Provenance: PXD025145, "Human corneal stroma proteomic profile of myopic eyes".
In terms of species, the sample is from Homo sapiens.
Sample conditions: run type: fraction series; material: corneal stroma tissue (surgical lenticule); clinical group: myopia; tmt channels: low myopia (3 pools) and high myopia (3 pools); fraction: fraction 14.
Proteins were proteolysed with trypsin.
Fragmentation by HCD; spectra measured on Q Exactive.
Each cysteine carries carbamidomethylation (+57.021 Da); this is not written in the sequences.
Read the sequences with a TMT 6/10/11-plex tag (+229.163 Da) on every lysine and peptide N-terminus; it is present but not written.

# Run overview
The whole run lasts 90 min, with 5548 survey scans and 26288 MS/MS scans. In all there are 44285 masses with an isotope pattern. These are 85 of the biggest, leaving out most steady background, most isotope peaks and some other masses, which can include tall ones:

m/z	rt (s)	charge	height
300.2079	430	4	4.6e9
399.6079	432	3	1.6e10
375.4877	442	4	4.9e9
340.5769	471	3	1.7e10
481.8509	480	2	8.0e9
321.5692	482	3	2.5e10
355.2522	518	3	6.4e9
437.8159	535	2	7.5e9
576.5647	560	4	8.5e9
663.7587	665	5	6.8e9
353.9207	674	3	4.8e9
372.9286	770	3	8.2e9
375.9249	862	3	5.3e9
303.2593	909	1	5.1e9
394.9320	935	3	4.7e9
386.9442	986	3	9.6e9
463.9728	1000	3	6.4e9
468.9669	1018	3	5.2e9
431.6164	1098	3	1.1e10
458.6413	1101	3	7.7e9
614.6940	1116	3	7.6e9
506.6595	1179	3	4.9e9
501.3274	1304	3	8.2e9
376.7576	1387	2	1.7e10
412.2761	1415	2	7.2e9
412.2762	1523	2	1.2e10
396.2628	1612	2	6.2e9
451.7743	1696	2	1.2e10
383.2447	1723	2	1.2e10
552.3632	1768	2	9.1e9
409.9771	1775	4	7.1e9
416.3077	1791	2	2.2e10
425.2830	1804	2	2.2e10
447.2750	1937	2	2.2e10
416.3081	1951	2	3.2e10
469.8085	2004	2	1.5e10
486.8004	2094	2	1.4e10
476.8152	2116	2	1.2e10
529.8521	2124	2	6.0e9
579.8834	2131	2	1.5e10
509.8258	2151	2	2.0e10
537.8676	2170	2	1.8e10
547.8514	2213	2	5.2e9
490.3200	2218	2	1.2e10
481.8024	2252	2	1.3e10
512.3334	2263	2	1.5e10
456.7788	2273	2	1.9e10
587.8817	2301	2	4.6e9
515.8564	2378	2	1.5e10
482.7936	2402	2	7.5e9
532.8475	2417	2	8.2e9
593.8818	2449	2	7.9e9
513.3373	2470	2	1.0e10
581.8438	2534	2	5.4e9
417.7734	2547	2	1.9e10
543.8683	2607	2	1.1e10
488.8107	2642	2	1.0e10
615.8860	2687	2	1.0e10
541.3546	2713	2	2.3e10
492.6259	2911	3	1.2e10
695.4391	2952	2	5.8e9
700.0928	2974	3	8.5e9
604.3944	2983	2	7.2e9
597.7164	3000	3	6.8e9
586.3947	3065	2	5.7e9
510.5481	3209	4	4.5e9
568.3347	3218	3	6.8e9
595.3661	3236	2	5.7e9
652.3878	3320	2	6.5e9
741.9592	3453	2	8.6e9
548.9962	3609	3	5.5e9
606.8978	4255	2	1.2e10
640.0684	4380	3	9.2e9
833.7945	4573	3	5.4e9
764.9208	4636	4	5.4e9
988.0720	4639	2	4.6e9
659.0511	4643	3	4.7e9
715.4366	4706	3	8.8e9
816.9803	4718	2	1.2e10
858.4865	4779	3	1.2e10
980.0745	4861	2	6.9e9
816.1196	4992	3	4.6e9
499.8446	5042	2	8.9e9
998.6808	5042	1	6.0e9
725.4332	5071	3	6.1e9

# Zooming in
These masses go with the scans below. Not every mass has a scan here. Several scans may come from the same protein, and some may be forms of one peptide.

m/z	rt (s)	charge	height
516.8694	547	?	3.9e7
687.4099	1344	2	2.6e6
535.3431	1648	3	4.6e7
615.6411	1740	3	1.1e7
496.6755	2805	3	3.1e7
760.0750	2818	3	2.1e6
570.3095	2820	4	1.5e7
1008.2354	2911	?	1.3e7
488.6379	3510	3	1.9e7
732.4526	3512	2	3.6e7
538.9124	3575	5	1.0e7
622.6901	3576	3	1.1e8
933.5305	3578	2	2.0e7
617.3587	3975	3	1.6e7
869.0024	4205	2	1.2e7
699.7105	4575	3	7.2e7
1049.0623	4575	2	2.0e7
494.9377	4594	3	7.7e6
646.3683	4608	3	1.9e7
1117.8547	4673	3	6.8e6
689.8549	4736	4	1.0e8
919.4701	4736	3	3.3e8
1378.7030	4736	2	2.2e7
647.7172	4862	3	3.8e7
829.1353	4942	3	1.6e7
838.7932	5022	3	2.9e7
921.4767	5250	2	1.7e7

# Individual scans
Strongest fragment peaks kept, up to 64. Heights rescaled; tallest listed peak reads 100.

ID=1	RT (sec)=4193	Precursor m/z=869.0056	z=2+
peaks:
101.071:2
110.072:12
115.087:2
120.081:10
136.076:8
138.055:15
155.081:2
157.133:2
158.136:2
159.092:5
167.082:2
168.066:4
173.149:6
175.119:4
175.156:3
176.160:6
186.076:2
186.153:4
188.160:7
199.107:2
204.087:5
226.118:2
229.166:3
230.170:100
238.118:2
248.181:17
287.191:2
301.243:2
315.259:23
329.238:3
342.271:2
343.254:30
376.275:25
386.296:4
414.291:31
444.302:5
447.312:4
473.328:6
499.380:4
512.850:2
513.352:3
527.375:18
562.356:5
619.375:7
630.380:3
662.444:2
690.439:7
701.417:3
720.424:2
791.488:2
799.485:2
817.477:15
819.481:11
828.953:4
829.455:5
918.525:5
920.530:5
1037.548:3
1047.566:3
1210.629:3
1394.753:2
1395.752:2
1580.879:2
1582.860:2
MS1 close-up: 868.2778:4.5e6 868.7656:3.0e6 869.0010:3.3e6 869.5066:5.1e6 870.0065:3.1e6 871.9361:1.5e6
Assignment: IALYETPTGWK (99%)
Protein: Phosphoglucomutase-1 (PGM1, P36871)
Ions assigned:
* 136.076 = imm Y
* 159.092 = imm W
* 199.107 = int TP
* 230.170 = whole tag
* 315.259 = a1
* 343.254 = b1
* 376.275 = y1
* 386.296 = a2
* 414.291 = b2
* 499.380 = a3
* 527.375 = b3
* 562.356 = y2
* 619.375 = y3
* 662.444 = a4
* 690.439 = b4
* 720.424 = y4
* 791.488 = a5
* 817.477 = y5
* 819.481 = b5
* 918.525 = y6
* 920.530 = b6
* 1047.566 = y7
* 1210.629 = y8
* 1394.753 = y10
* 1395.752 = y10+i

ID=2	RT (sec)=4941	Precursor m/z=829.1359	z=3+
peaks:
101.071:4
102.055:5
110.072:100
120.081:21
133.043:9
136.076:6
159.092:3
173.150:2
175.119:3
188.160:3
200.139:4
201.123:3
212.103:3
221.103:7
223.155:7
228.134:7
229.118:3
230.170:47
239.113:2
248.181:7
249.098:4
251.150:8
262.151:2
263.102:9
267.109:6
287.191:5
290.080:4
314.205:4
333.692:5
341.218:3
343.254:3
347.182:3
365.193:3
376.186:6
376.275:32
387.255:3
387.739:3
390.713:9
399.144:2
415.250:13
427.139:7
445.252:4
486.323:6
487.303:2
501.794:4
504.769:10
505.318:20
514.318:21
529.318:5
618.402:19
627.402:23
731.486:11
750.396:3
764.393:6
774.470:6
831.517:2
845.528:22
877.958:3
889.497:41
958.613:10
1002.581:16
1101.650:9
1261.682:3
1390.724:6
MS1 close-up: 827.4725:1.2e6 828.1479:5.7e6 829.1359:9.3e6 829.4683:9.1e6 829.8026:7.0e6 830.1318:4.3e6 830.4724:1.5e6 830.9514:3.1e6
Assignment: GQVLFDLVCEHLNLLEK (99%)
Protein: Band 4.1-like protein 1 (EPB41L1, Q9H4G0)
Ions assigned:
* 101.071 = imm Q
* 102.055 = imm E
* 110.072 = imm H
* 120.081 = imm F
* 133.043 = imm C(cam)
* 200.139 = int QV-CO
* 201.123 = int DL-CO
* 223.155 = int HL-CO
* 228.134 = int QV
* 229.118 = int DL
* 230.170 = whole tag
* 239.113 = int EH-CO
* 249.098 = int EH-H2O
* 251.150 = int HL
* 263.102 = int FD
* 267.109 = int EH
* 287.191 = b1
* 290.080 = int CE
* 341.218 = int QVL
* 365.193 = int HLN
* 376.186 = int LFD
* 376.275 = y1
* 387.255 = a2
* 415.250 = b2
* 427.139 = int CEH
* 486.323 = a3
* 487.303 = y2-H2O
* 505.318 = y2
* 514.318 = b3
* 618.402 = y3
* 627.402 = b4
* 731.486 = y4
* 764.393 = b11(2+)
* 774.470 = b5
* 845.528 = y5
* 877.958 = b13(2+)
* 889.497 = b6
* 958.613 = y6
* 1002.581 = b7
* 1101.650 = b8
* 1261.682 = b9
* 1390.724 = b10

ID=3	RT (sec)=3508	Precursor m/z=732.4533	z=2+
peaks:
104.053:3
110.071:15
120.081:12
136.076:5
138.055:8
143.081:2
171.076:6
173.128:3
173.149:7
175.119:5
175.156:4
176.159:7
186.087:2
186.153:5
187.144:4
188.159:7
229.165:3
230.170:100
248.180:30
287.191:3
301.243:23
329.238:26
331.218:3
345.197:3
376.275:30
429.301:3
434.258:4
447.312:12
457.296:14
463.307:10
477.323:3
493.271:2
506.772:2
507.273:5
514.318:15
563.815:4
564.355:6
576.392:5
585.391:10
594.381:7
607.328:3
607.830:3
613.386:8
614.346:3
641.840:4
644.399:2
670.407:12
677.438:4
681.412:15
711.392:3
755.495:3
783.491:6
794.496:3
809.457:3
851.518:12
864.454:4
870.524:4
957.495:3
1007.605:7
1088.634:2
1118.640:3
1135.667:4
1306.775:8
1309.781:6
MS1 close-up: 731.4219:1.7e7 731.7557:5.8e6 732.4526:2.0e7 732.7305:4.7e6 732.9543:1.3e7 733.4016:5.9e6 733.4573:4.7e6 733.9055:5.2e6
Assignment: VQGVGISFAK (99%)
Protein: Thrombospondin-4 (THBS4, P35443)
Ions assigned:
* 120.081 = imm F
* 230.170 = whole tag
* 301.243 = a1
* 329.238 = b1
* 376.275 = y1
* 429.301 = a2
* 447.312 = y2
* 457.296 = b2
* 514.318 = b3
* 585.391 = a4
* 594.381 = y3
* 613.386 = b4
* 670.407 = b5
* 681.412 = y4
* 755.495 = a6
* 783.491 = b6
* 794.496 = y5
* 851.518 = y6
* 870.524 = b7
* 1007.605 = y8
* 1088.634 = b9
* 1118.640 = y9-NH3
* 1135.667 = y9

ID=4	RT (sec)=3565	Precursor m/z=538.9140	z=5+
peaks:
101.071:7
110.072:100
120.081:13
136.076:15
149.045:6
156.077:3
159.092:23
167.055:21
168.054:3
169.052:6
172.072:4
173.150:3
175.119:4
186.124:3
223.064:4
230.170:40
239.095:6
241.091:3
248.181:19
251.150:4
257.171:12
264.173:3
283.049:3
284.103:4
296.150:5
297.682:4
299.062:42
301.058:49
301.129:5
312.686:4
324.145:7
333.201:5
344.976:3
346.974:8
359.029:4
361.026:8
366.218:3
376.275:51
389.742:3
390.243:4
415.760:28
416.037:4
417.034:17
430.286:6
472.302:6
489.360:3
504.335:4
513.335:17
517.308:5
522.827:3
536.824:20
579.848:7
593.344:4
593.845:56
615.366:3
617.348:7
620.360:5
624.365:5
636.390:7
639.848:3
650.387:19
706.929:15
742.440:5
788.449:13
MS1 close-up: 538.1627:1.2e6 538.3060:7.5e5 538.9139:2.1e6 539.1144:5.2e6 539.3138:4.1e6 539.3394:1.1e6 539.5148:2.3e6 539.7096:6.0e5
Assignment: KQDIENILHWNVTQHK (99%)
Protein: Cytoplasmic aconitate hydratase (ACO1, P21399)
Ions assigned:
* 101.071 = imm Q
* 110.072 = imm H
* 159.092 = imm W
* 230.170 = whole tag
* 251.150 = int LH
* 257.171 = y2(2+)
* 296.150 = int HW-CO
* 301.129 = int WN
* 312.686 = y3-NH3(2+)
* 324.145 = int HW
* 376.275 = y1
* 415.760 = b3(2+)
* 472.302 = b4(2+)
* 513.335 = y2
* 517.308 = b9(3+)
* 536.824 = b5(2+)
* 593.845 = b6(2+)
* 617.348 = b11(3+)
* 624.365 = y3-NH3
* 639.848 = y8(2+)
* 650.387 = b7(2+)
* 706.929 = b8(2+)
* 742.440 = y4

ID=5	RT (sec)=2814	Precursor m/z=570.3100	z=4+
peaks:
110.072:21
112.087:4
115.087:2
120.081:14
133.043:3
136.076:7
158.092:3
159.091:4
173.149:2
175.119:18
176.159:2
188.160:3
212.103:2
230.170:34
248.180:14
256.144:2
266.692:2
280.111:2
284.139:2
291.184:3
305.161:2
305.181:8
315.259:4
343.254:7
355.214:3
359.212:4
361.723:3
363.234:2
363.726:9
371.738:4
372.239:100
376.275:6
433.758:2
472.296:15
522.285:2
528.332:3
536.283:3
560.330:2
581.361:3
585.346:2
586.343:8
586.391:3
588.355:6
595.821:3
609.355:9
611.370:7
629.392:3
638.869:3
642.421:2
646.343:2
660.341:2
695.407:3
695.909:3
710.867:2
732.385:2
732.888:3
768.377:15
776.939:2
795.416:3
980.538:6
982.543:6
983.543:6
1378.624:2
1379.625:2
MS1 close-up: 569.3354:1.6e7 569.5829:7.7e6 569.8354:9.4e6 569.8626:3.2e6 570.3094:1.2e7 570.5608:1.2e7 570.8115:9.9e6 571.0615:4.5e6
Assignment: ELRPWCFTTDPNKR (99%)
Protein: Plasminogen (PLG, P00747)
Ions assigned:
* 112.087 = imm R-NH3
* 120.081 = imm F
* 133.043 = imm C(cam)
* 158.092 = y1-NH3
* 159.091 = imm W
* 175.119 = y1
* 212.103 = int PN
* 230.170 = whole tag
* 256.144 = int PW-CO
* 266.692 = y2(2+)
* 284.139 = int PW
* 359.212 = b1
* 363.726 = y4-NH3(2+)
* 372.239 = y4(2+)
* 472.296 = b2
* 522.285 = y7-NH3(2+)
* 536.283 = b6(2+)
* 595.821 = y8-NH3(2+)
* 611.370 = b3-NH3
* 629.392 = y3-NH3
* 660.341 = b8(2+)
* 710.867 = b9(2+)
* 768.377 = b10(2+)

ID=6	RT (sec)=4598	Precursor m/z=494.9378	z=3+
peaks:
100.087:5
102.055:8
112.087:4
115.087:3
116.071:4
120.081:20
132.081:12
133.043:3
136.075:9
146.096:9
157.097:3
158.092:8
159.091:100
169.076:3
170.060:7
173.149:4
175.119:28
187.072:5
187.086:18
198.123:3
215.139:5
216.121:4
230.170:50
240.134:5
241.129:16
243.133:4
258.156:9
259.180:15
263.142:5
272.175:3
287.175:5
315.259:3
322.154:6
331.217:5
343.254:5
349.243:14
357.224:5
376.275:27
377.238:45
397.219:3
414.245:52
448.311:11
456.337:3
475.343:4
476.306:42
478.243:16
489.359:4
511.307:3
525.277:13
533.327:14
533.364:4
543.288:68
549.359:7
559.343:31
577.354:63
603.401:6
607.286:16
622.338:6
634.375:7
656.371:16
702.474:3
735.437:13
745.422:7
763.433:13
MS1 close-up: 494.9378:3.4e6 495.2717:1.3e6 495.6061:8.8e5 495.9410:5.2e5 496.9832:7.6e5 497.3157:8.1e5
Assignment: FVTWIEGVM(ox)R (99%)
Protein: Plasminogen (PLG, P00747)
Ions assigned:
* 102.055 = imm E
* 112.087 = imm R-NH3
* 120.081 = imm F
* 157.097 = int GV
* 158.092 = y1-NH3
* 159.091 = imm W
* 175.119 = y1
* 187.072 = int EG
* 215.139 = int IE-CO
* 230.170 = whole tag
* 243.133 = int IE
* 258.156 = y2-CH4SO
* 322.154 = y2
* 349.243 = a1
* 357.224 = y3-CH4SO
* 377.238 = b1
* 414.245 = y4-CH4SO
* 448.311 = a2
* 476.306 = b2
* 478.243 = y4
* 543.288 = y5-CH4SO
* 549.359 = a3
* 559.343 = b3-H2O
* 577.354 = b3
* 607.286 = y5
* 656.371 = y6-CH4SO
* 735.437 = a4
* 745.422 = b4-H2O
* 763.433 = b4

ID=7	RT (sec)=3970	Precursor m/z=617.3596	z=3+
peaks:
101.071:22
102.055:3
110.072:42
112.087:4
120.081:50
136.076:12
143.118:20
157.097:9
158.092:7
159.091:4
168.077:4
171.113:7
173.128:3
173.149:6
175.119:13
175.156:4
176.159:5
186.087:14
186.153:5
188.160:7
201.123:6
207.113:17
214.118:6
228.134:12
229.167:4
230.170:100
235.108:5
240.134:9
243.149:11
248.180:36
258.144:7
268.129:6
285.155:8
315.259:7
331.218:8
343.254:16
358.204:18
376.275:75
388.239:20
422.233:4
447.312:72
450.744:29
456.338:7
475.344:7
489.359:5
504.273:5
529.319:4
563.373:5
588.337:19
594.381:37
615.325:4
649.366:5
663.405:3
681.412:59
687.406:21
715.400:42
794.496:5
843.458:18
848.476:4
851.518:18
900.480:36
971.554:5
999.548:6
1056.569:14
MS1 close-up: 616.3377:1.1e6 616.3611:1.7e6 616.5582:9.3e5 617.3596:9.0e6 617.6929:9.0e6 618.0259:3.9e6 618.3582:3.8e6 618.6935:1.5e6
Relative to scan 3, this peptide measures about 386.16 Da heavier. Recurring here: scan 3's y1, y2, y3, y4, y5 and y6. Moved by the same mass: that scan's b1 to 715.400 (b5 here), b2 to 843.458 (b6 here), b3 to 900.480 (b7 here), b4 to 999.548 (b8 here), b5 to 1056.569 (b9 here).
Assignment: TGPMVQGVGISFAK (99%)
Protein: Thrombospondin-4 (THBS4, P35443)
Ions assigned:
* 101.071 = imm Q
* 120.081 = imm F
* 143.118 = int GI-CO
* 157.097 = int GV
* 158.092 = int QG-CO
* 171.113 = int GI
* 173.128 = int IS-CO
* 186.087 = int QG
* 201.123 = int IS
* 207.113 = int SF-CO
* 214.118 = int GVG
* 228.134 = int VQ
* 230.170 = whole tag
* 235.108 = int SF
* 240.134 = int GIS-H2O
* 258.144 = int GIS
* 285.155 = int VQG
* 331.218 = b1
* 376.275 = y1
* 388.239 = b2
* 447.312 = y2
* 594.381 = y3
* 663.405 = y4-H2O
* 681.412 = y4
* 687.406 = a5
* 715.400 = b5
* 794.496 = y5
* 843.458 = b6
* 851.518 = y6
* 900.480 = b7
* 971.554 = a8
* 999.548 = b8
* 1056.569 = b9

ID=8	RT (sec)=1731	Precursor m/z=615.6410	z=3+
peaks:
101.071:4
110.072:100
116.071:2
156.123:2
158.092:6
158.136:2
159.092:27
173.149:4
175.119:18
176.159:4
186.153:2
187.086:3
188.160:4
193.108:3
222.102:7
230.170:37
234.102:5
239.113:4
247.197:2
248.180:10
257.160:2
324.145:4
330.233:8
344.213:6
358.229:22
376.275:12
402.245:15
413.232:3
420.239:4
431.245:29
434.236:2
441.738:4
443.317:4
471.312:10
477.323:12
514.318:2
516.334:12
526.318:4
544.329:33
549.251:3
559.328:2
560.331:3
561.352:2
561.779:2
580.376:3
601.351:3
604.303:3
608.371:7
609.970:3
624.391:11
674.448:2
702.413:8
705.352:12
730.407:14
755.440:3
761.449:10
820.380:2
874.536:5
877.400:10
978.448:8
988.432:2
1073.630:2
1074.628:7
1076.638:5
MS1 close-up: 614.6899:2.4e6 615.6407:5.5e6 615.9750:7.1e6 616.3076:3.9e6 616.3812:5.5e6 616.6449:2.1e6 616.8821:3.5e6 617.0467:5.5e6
Assignment: NSLWHTGDTSDQVR (99%)
Protein: Thrombospondin-4 (THBS4, P35443)
Ions assigned:
* 101.071 = imm Q
* 110.072 = imm H
* 158.092 = y1-NH3
* 159.092 = imm W
* 175.119 = y1
* 230.170 = whole tag
* 239.113 = int HT
* 257.160 = y2-NH3
* 324.145 = int WH
* 344.213 = b1
* 402.245 = y3
* 413.232 = b2-H2O
* 431.245 = b2
* 434.236 = b5(2+)
* 516.334 = a3
* 526.318 = b3-H2O
* 544.329 = b3
* 549.251 = y10-H2O(2+)
* 561.779 = b8-H2O(2+)
* 604.303 = y5
* 609.970 = parent-NH3(3+)
* 702.413 = a4
* 705.352 = y6
* 730.407 = b4
* 820.380 = y7
* 877.400 = y8
* 978.448 = y9

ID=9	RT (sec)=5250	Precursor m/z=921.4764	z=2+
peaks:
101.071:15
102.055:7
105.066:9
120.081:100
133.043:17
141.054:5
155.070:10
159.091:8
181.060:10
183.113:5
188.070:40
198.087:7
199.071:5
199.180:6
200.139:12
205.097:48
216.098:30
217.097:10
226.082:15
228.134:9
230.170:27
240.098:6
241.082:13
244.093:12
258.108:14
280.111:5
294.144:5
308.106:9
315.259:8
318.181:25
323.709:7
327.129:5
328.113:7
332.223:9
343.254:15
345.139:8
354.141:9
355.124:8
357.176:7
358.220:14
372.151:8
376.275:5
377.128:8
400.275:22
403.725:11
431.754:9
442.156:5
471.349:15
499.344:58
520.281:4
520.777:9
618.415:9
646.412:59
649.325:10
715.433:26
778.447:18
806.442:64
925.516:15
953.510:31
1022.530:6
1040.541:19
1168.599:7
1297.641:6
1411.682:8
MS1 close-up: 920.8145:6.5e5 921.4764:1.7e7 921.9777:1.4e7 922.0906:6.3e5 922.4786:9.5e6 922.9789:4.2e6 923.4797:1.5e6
Assignment: LGVFCFSQENIIW (99%)
Protein: Thrombospondin-4 (THBS4, P35443) (or a close relative)
Ions assigned:
* 101.071 = imm Q
* 102.055 = imm E
* 120.081 = imm F
* 133.043 = imm C(cam)
* 159.091 = imm W
* 198.087 = int SQ-H2O
* 200.139 = int NI-CO
* 205.097 = y1
* 216.098 = int SQ
* 226.082 = int EN-H2O
* 228.134 = int NI
* 230.170 = whole tag
* 240.098 = int QE-H2O
* 244.093 = int EN
* 258.108 = int QE
* 280.111 = int FC-CO
* 308.106 = int FC
* 315.259 = a1
* 318.181 = y2
* 327.129 = int SQE-H2O
* 343.254 = b1
* 345.139 = int SQE
* 354.141 = int QEN-H2O
* 357.176 = int ENI
* 372.151 = int QEN
* 400.275 = b2
* 471.349 = a3
* 499.344 = b3
* 618.415 = a4
* 646.412 = b4
* 778.447 = a5
* 806.442 = b5
* 925.516 = a6
* 953.510 = b6
* 1022.530 = b7-H2O
* 1040.541 = b7
* 1168.599 = b8
* 1297.641 = b9
* 1411.682 = b10

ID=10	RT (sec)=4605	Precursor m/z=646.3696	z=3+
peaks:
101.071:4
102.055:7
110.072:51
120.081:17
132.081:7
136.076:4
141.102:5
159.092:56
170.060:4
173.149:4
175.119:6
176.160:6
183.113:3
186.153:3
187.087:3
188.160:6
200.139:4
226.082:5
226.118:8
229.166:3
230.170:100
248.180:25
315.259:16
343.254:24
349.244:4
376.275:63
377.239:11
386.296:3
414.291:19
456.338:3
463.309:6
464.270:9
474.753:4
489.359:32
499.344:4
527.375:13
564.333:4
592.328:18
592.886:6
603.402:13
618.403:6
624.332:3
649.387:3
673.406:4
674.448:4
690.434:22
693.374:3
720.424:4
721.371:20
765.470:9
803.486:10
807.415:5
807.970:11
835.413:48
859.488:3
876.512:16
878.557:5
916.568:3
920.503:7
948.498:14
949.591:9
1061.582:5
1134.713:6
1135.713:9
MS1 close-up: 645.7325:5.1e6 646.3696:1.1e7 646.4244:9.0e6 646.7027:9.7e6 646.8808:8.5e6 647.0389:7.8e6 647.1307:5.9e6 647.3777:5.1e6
Assignment: FSQENIIWSNLK (99%)
Protein: Thrombospondin-4 (THBS4, P35443)
Ions assigned:
* 101.071 = imm Q
* 102.055 = imm E
* 120.081 = imm F
* 159.092 = imm W
* 230.170 = whole tag
* 349.244 = a1
* 376.275 = y1
* 377.239 = b1
* 464.270 = b2
* 489.359 = y2
* 564.333 = a3
* 592.328 = b3
* 603.402 = y3
* 673.406 = y4-NH3
* 690.434 = y4
* 693.374 = a4
* 721.371 = b4
* 807.415 = a5
* 835.413 = b5
* 859.488 = y5-NH3
* 876.512 = y5
* 920.503 = a6
* 948.498 = b6
* 1061.582 = b7

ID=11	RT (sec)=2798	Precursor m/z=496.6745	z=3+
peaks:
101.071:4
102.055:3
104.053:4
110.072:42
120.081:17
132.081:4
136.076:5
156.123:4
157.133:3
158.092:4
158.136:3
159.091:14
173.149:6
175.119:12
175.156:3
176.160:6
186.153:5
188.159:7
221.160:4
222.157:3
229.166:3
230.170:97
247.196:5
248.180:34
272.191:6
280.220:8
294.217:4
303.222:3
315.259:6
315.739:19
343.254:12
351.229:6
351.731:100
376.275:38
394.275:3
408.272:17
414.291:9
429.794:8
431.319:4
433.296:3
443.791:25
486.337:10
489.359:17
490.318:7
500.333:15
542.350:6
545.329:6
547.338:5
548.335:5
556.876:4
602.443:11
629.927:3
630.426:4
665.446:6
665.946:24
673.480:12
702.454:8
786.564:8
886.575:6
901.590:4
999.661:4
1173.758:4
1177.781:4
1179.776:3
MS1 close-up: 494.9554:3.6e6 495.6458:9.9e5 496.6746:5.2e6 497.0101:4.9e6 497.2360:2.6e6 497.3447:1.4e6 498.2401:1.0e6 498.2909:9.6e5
Assignment: KDIALLK (90%); KDLALLK (10%)
These differ only by I and L, which have the same mass.
Protein: Plasminogen (PLG, P00747) (or a close relative)
Ions assigned (first sequence):
* 230.170 = whole tag
* 294.217 = b1(2+)
* 351.731 = b2(2+)
* 376.275 = y1
* 408.272 = b3(2+)
* 443.791 = b4(2+)
* 489.359 = y2
* 500.333 = b5(2+)
* 556.876 = b6(2+)
* 602.443 = y3
* 673.480 = y4
* 702.454 = b2
* 786.564 = y5
* 886.575 = b4
* 901.590 = y6
* 999.661 = b5

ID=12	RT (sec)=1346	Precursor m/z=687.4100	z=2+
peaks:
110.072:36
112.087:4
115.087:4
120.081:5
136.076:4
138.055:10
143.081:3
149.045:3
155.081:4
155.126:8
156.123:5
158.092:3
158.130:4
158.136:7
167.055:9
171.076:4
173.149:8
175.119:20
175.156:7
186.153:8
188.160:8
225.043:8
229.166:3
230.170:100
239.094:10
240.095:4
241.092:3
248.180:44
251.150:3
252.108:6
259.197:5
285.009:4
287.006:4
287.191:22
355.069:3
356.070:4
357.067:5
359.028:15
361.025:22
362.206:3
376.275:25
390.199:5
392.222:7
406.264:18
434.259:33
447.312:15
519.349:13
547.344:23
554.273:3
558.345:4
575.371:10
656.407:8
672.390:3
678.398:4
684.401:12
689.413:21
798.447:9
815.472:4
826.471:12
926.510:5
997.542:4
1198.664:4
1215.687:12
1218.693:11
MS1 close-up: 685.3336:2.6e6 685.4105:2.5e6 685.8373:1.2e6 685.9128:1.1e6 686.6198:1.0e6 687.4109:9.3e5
Assignment: GFLHNQAK via the M+1 peak (99%)
Protein: DNA dC->dU-editing enzyme APOBEC-3A (APOBEC3A, P31941)
Ions assigned:
* 110.072 = imm H
* 120.081 = imm F
* 230.170 = whole tag
* 251.150 = int LH
* 252.108 = int HN
* 259.197 = a1
* 287.191 = b1
* 376.275 = y1
* 406.264 = a2
* 434.259 = b2
* 447.312 = y2
* 519.349 = a3
* 547.344 = b3
* 558.345 = y3-NH3
* 575.371 = y3
* 656.407 = a4
* 672.390 = y4-NH3
* 678.398 = parent-NH3(2+)
* 684.401 = b4
* 689.413 = y4
* 798.447 = b5
* 826.471 = y5
* 926.510 = b6
* 997.542 = b7

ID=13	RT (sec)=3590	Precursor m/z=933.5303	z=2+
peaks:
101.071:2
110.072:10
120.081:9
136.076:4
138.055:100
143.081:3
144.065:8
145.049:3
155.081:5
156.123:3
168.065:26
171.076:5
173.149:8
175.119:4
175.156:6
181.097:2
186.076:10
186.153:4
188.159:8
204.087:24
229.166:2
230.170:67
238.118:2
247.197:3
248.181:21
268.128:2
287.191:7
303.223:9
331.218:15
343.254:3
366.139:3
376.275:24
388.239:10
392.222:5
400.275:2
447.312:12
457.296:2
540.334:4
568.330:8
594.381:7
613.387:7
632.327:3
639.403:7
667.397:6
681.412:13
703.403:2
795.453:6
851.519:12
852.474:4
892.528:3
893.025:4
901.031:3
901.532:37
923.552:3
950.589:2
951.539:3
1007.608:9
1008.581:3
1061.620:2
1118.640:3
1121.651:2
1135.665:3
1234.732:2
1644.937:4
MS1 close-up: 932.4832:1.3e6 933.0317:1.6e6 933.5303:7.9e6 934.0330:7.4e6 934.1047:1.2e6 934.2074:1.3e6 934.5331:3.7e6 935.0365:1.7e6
Against scan 7, this peptide measures about 15.99 Da heavier. Shared peaks include scan 7's b1, b2, y1, y2, y3, y4 and y6.
Assignment: TGPM(ox)VQGVGISFAK (90%); TGP(ox)MVQGVGISFAK (10%)
The site of the modification is ambiguous.
Protein: Thrombospondin-4 (THBS4, P35443)
Ions assigned (first sequence):
* 101.071 = imm Q
* 120.081 = imm F
* 230.170 = whole tag
* 303.223 = a1
* 331.218 = b1
* 376.275 = y1
* 388.239 = b2
* 447.312 = y2
* 457.296 = a3
* 568.330 = b4-CH4SO
* 594.381 = y3
* 632.327 = b4
* 667.397 = b5-CH4SO
* 681.412 = y4
* 795.453 = b6-CH4SO
* 851.519 = y6
* 852.474 = b7-CH4SO
* 901.532 = parent-CH4SO(2+)
* 950.589 = y7
* 951.539 = b8-CH4SO
* 1007.608 = y8
* 1118.640 = y9-NH3
* 1121.651 = b10-CH4SO
* 1135.665 = y9
* 1234.732 = y10

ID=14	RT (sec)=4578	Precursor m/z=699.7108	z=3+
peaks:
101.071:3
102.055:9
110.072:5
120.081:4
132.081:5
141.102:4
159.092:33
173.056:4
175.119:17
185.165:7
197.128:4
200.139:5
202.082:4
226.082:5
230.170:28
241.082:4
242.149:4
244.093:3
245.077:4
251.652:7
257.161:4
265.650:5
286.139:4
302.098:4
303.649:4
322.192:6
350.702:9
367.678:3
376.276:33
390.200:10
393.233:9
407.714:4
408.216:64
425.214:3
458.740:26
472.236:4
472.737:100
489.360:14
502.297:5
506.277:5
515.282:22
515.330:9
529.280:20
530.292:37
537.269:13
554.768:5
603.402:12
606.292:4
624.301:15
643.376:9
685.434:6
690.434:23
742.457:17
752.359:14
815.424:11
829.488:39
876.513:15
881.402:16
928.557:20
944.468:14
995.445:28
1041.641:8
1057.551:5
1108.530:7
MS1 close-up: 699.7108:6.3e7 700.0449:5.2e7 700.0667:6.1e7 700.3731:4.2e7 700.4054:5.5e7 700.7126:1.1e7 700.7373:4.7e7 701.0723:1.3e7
Compared with scan 10, this peptide measures about 160.02 Da heavier. Recurring here: scan 10's y1, y2, y3, y4 and y5. Shifted by that mass: scan 10's b1 to 537.269 (b2 here), b2 to 624.301 (b3 here), b3 to 752.359 (b4 here), b4 to 881.402 (b5 here), b5 to 995.445 (b6 here).
Assignment: CFSQENIIWSNLK (99%)
Protein: Thrombospondin-4 (THBS4, P35443)
Ions assigned:
* 101.071 = imm Q
* 102.055 = imm E
* 120.081 = imm F
* 159.092 = imm W
* 230.170 = whole tag
* 376.276 = y1
* 390.200 = b1
* 489.360 = y2
* 537.269 = b2
* 603.402 = y3
* 606.292 = b3-H2O
* 624.301 = b3
* 690.434 = y4
* 752.359 = b4
* 876.513 = y5
* 881.402 = b5
* 995.445 = b6
* 1108.530 = b7

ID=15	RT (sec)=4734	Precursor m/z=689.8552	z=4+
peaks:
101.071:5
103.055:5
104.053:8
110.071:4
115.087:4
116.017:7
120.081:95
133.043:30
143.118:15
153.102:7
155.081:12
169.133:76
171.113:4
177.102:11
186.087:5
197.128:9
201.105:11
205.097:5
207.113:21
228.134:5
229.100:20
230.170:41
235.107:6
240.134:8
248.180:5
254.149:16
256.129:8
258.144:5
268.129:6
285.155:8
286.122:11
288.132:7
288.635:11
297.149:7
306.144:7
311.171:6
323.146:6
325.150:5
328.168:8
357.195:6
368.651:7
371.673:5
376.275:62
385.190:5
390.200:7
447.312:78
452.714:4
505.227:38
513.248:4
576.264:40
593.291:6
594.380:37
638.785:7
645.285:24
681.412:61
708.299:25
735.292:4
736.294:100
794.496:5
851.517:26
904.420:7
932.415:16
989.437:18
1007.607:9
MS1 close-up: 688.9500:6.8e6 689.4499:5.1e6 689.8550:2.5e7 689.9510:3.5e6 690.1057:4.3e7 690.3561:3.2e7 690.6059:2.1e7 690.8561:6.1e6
Against scan 7, the neutral mass is about 906.33 Da heavier. Shared peaks include scan 7's y1, y2, y3, y4, y5 and y6.
Assignment: CDACPVGFTGPMVQGVGISFAK (99%)
Protein: Thrombospondin-4 (THBS4, P35443)
Ions assigned:
* 101.071 = imm Q
* 104.053 = imm M
* 120.081 = imm F
* 133.043 = imm C(cam)
* 143.118 = int GI-CO
* 155.081 = int GP
* 169.133 = int PV-CO
* 171.113 = int GI
* 177.102 = int GF-CO
* 186.087 = int QG
* 197.128 = int PV
* 201.105 = int PM-CO
* 205.097 = int GF
* 207.113 = int SF-CO
* 228.134 = int VQ
* 229.100 = int PM
* 230.170 = whole tag
* 235.107 = int SF
* 240.134 = int GIS-H2O
* 254.149 = int PVG
* 256.129 = int TGP
* 258.144 = int GIS
* 285.155 = int VQG
* 286.122 = int GPM
* 288.132 = int GFT-H2O
* 306.144 = int GFT
* 328.168 = int PMV
* 376.275 = y1
* 385.190 = int GPMV
* 390.200 = b1
* 447.312 = y2
* 505.227 = b2
* 513.248 = int PMVQG
* 576.264 = b3
* 594.380 = y3
* 681.412 = y4
* 708.299 = a4
* 736.294 = b4
* 794.496 = y5
* 851.517 = y6
* 904.420 = a6
* 932.415 = b6
* 989.437 = b7
* 1007.607 = y8

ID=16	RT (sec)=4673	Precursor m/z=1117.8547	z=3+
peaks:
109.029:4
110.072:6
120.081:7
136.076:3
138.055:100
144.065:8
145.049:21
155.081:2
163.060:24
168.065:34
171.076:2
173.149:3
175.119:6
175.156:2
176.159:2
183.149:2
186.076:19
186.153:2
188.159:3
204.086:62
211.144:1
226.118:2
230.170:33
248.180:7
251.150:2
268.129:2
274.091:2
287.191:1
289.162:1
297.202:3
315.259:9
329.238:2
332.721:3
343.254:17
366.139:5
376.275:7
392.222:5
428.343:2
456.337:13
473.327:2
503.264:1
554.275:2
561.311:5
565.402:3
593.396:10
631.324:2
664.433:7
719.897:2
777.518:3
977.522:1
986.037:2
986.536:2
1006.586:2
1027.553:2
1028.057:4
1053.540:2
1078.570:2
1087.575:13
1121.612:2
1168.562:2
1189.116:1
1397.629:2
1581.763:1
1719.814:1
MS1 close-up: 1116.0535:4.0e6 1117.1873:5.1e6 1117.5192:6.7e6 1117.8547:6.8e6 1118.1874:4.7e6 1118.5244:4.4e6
Assignment: LLHALGGDDFLGMLN(HexNAc2Hex6)R via the M+2 peak (90%)
Protein: Prenylcysteine oxidase 1 (PCYOX1, Q9UHG3)
Ions assigned:
* 110.072 = imm H
* 120.081 = imm F
* 138.055 = ox HexNAc fragment
* 144.065 = ox HexNAc fragment
* 168.065 = ox HexNAc-2H2O
* 175.119 = y1
* 186.076 = ox HexNAc-H2O
* 204.086 = ox HexNAc
* 230.170 = whole tag
* 251.150 = int LH
* 289.162 = y2
* 297.202 = b3(2+)
* 315.259 = a1
* 332.721 = b4(2+)
* 343.254 = b1
* 366.139 = ox HexHexNAc
* 428.343 = a2
* 456.337 = b2
* 561.311 = b9(2+)
* 565.402 = a3
* 593.396 = b3
* 664.433 = b4
* 719.897 = b12(2+)
* 777.518 = b5
* 986.037 = Y0(2+)
* 986.536 = Y0(2+)+i
* 1006.586 = b8
* 1087.575 = Y1(2+)
* 1121.612 = b9
* 1189.116 = Y2(2+)

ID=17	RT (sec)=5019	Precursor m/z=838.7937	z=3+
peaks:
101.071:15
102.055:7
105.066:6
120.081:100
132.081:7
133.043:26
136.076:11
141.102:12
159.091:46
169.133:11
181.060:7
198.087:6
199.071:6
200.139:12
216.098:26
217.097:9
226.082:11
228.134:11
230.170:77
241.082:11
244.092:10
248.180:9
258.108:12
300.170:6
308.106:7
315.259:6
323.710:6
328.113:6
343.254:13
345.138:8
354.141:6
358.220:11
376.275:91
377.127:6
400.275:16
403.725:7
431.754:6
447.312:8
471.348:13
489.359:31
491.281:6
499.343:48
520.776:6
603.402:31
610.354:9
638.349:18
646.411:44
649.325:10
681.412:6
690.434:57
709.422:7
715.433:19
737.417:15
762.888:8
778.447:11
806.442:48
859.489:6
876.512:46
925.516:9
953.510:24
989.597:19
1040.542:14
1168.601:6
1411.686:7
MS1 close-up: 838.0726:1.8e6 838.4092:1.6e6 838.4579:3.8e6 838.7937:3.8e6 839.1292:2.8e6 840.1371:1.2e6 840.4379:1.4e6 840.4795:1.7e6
Assignment: LGVFCFSQENIIWSNLK via the M+1 peak (99%)
Protein: Thrombospondin-4 (THBS4, P35443)
Ions assigned:
* 101.071 = imm Q
* 102.055 = imm E
* 120.081 = imm F
* 133.043 = imm C(cam)
* 159.091 = imm W
* 198.087 = int SQ-H2O
* 200.139 = int NI-CO
* 216.098 = int SQ
* 226.082 = int EN-H2O
* 228.134 = int NI
* 230.170 = whole tag
* 244.092 = int EN
* 258.108 = int QE
* 300.170 = int IW
* 308.106 = int FC
* 315.259 = a1
* 343.254 = b1
* 345.138 = int SQE
* 376.275 = y1
* 400.275 = b2
* 471.348 = a3
* 489.359 = y2
* 499.343 = b3
* 603.402 = y3
* 646.411 = b4
* 690.434 = y4
* 737.417 = y10(2+)
* 778.447 = a5
* 806.442 = b5
* 859.489 = y5-NH3
* 876.512 = y5
* 925.516 = a6
* 953.510 = b6
* 989.597 = y6
* 1040.542 = b7
* 1168.601 = b8
* 1411.686 = b10

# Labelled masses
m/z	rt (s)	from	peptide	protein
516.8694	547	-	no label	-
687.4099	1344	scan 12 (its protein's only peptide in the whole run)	GFLHNQAK via the M+1 peak	APOBEC3A (rests on one peptide)
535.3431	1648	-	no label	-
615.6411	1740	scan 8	NSLWHTGDTSDQVR	THBS4
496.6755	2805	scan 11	KDIALLK	PLG (or a close relative)
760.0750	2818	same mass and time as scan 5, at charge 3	ELRPWCFTTDPNKR	PLG
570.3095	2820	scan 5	ELRPWCFTTDPNKR	PLG
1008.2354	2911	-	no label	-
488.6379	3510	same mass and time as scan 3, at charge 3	VQGVGISFAK	THBS4
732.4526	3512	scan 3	VQGVGISFAK	THBS4
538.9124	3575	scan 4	KQDIENILHWNVTQHK	ACO1
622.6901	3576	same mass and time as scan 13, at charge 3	TGPM(ox)VQGVGISFAK (site uncertain)	THBS4
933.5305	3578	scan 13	TGPM(ox)VQGVGISFAK (site uncertain)	THBS4
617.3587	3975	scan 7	TGPMVQGVGISFAK	THBS4
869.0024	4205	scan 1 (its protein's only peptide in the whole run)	IALYETPTGWK	PGM1 (rests on one peptide)
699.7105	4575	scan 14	CFSQENIIWSNLK	THBS4
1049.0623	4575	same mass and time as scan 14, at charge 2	CFSQENIIWSNLK	THBS4
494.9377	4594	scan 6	FVTWIEGVM(ox)R	PLG
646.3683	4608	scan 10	FSQENIIWSNLK	THBS4
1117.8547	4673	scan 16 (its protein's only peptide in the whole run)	LLHALGGDDFLGMLN(HexNAc2Hex6)R via the M+2 peak	PCYOX1 (rests on one peptide)
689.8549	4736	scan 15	CDACPVGFTGPMVQGVGISFAK	THBS4
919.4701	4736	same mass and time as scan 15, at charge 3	CDACPVGFTGPMVQGVGISFAK	THBS4
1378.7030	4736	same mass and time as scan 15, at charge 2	CDACPVGFTGPMVQGVGISFAK	THBS4
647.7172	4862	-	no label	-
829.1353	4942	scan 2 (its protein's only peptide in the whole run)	GQVLFDLVCEHLNLLEK	EPB41L1 (rests on one peptide)
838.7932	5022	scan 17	LGVFCFSQENIIWSNLK via the M+1 peak	THBS4
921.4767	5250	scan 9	LGVFCFSQENIIW	THBS4 (or a close relative)

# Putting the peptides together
- Scans 3, 7, 8, 9, 10, 13, 14, 15 and 17: 8 peptides of Thrombospondin-4 (THBS4, P35443). These scans cover residues 350-371, 851-864 and 921-937 of its 961 residues. 1 of the peptides could also come from a close relative.
- Scans 5, 6 and 11: 3 peptides of Plasminogen (PLG, P00747). These scans cover residues 240-253, 664-670 and 799-808 of its 810 residues. 1 of the peptides could also come from a close relative.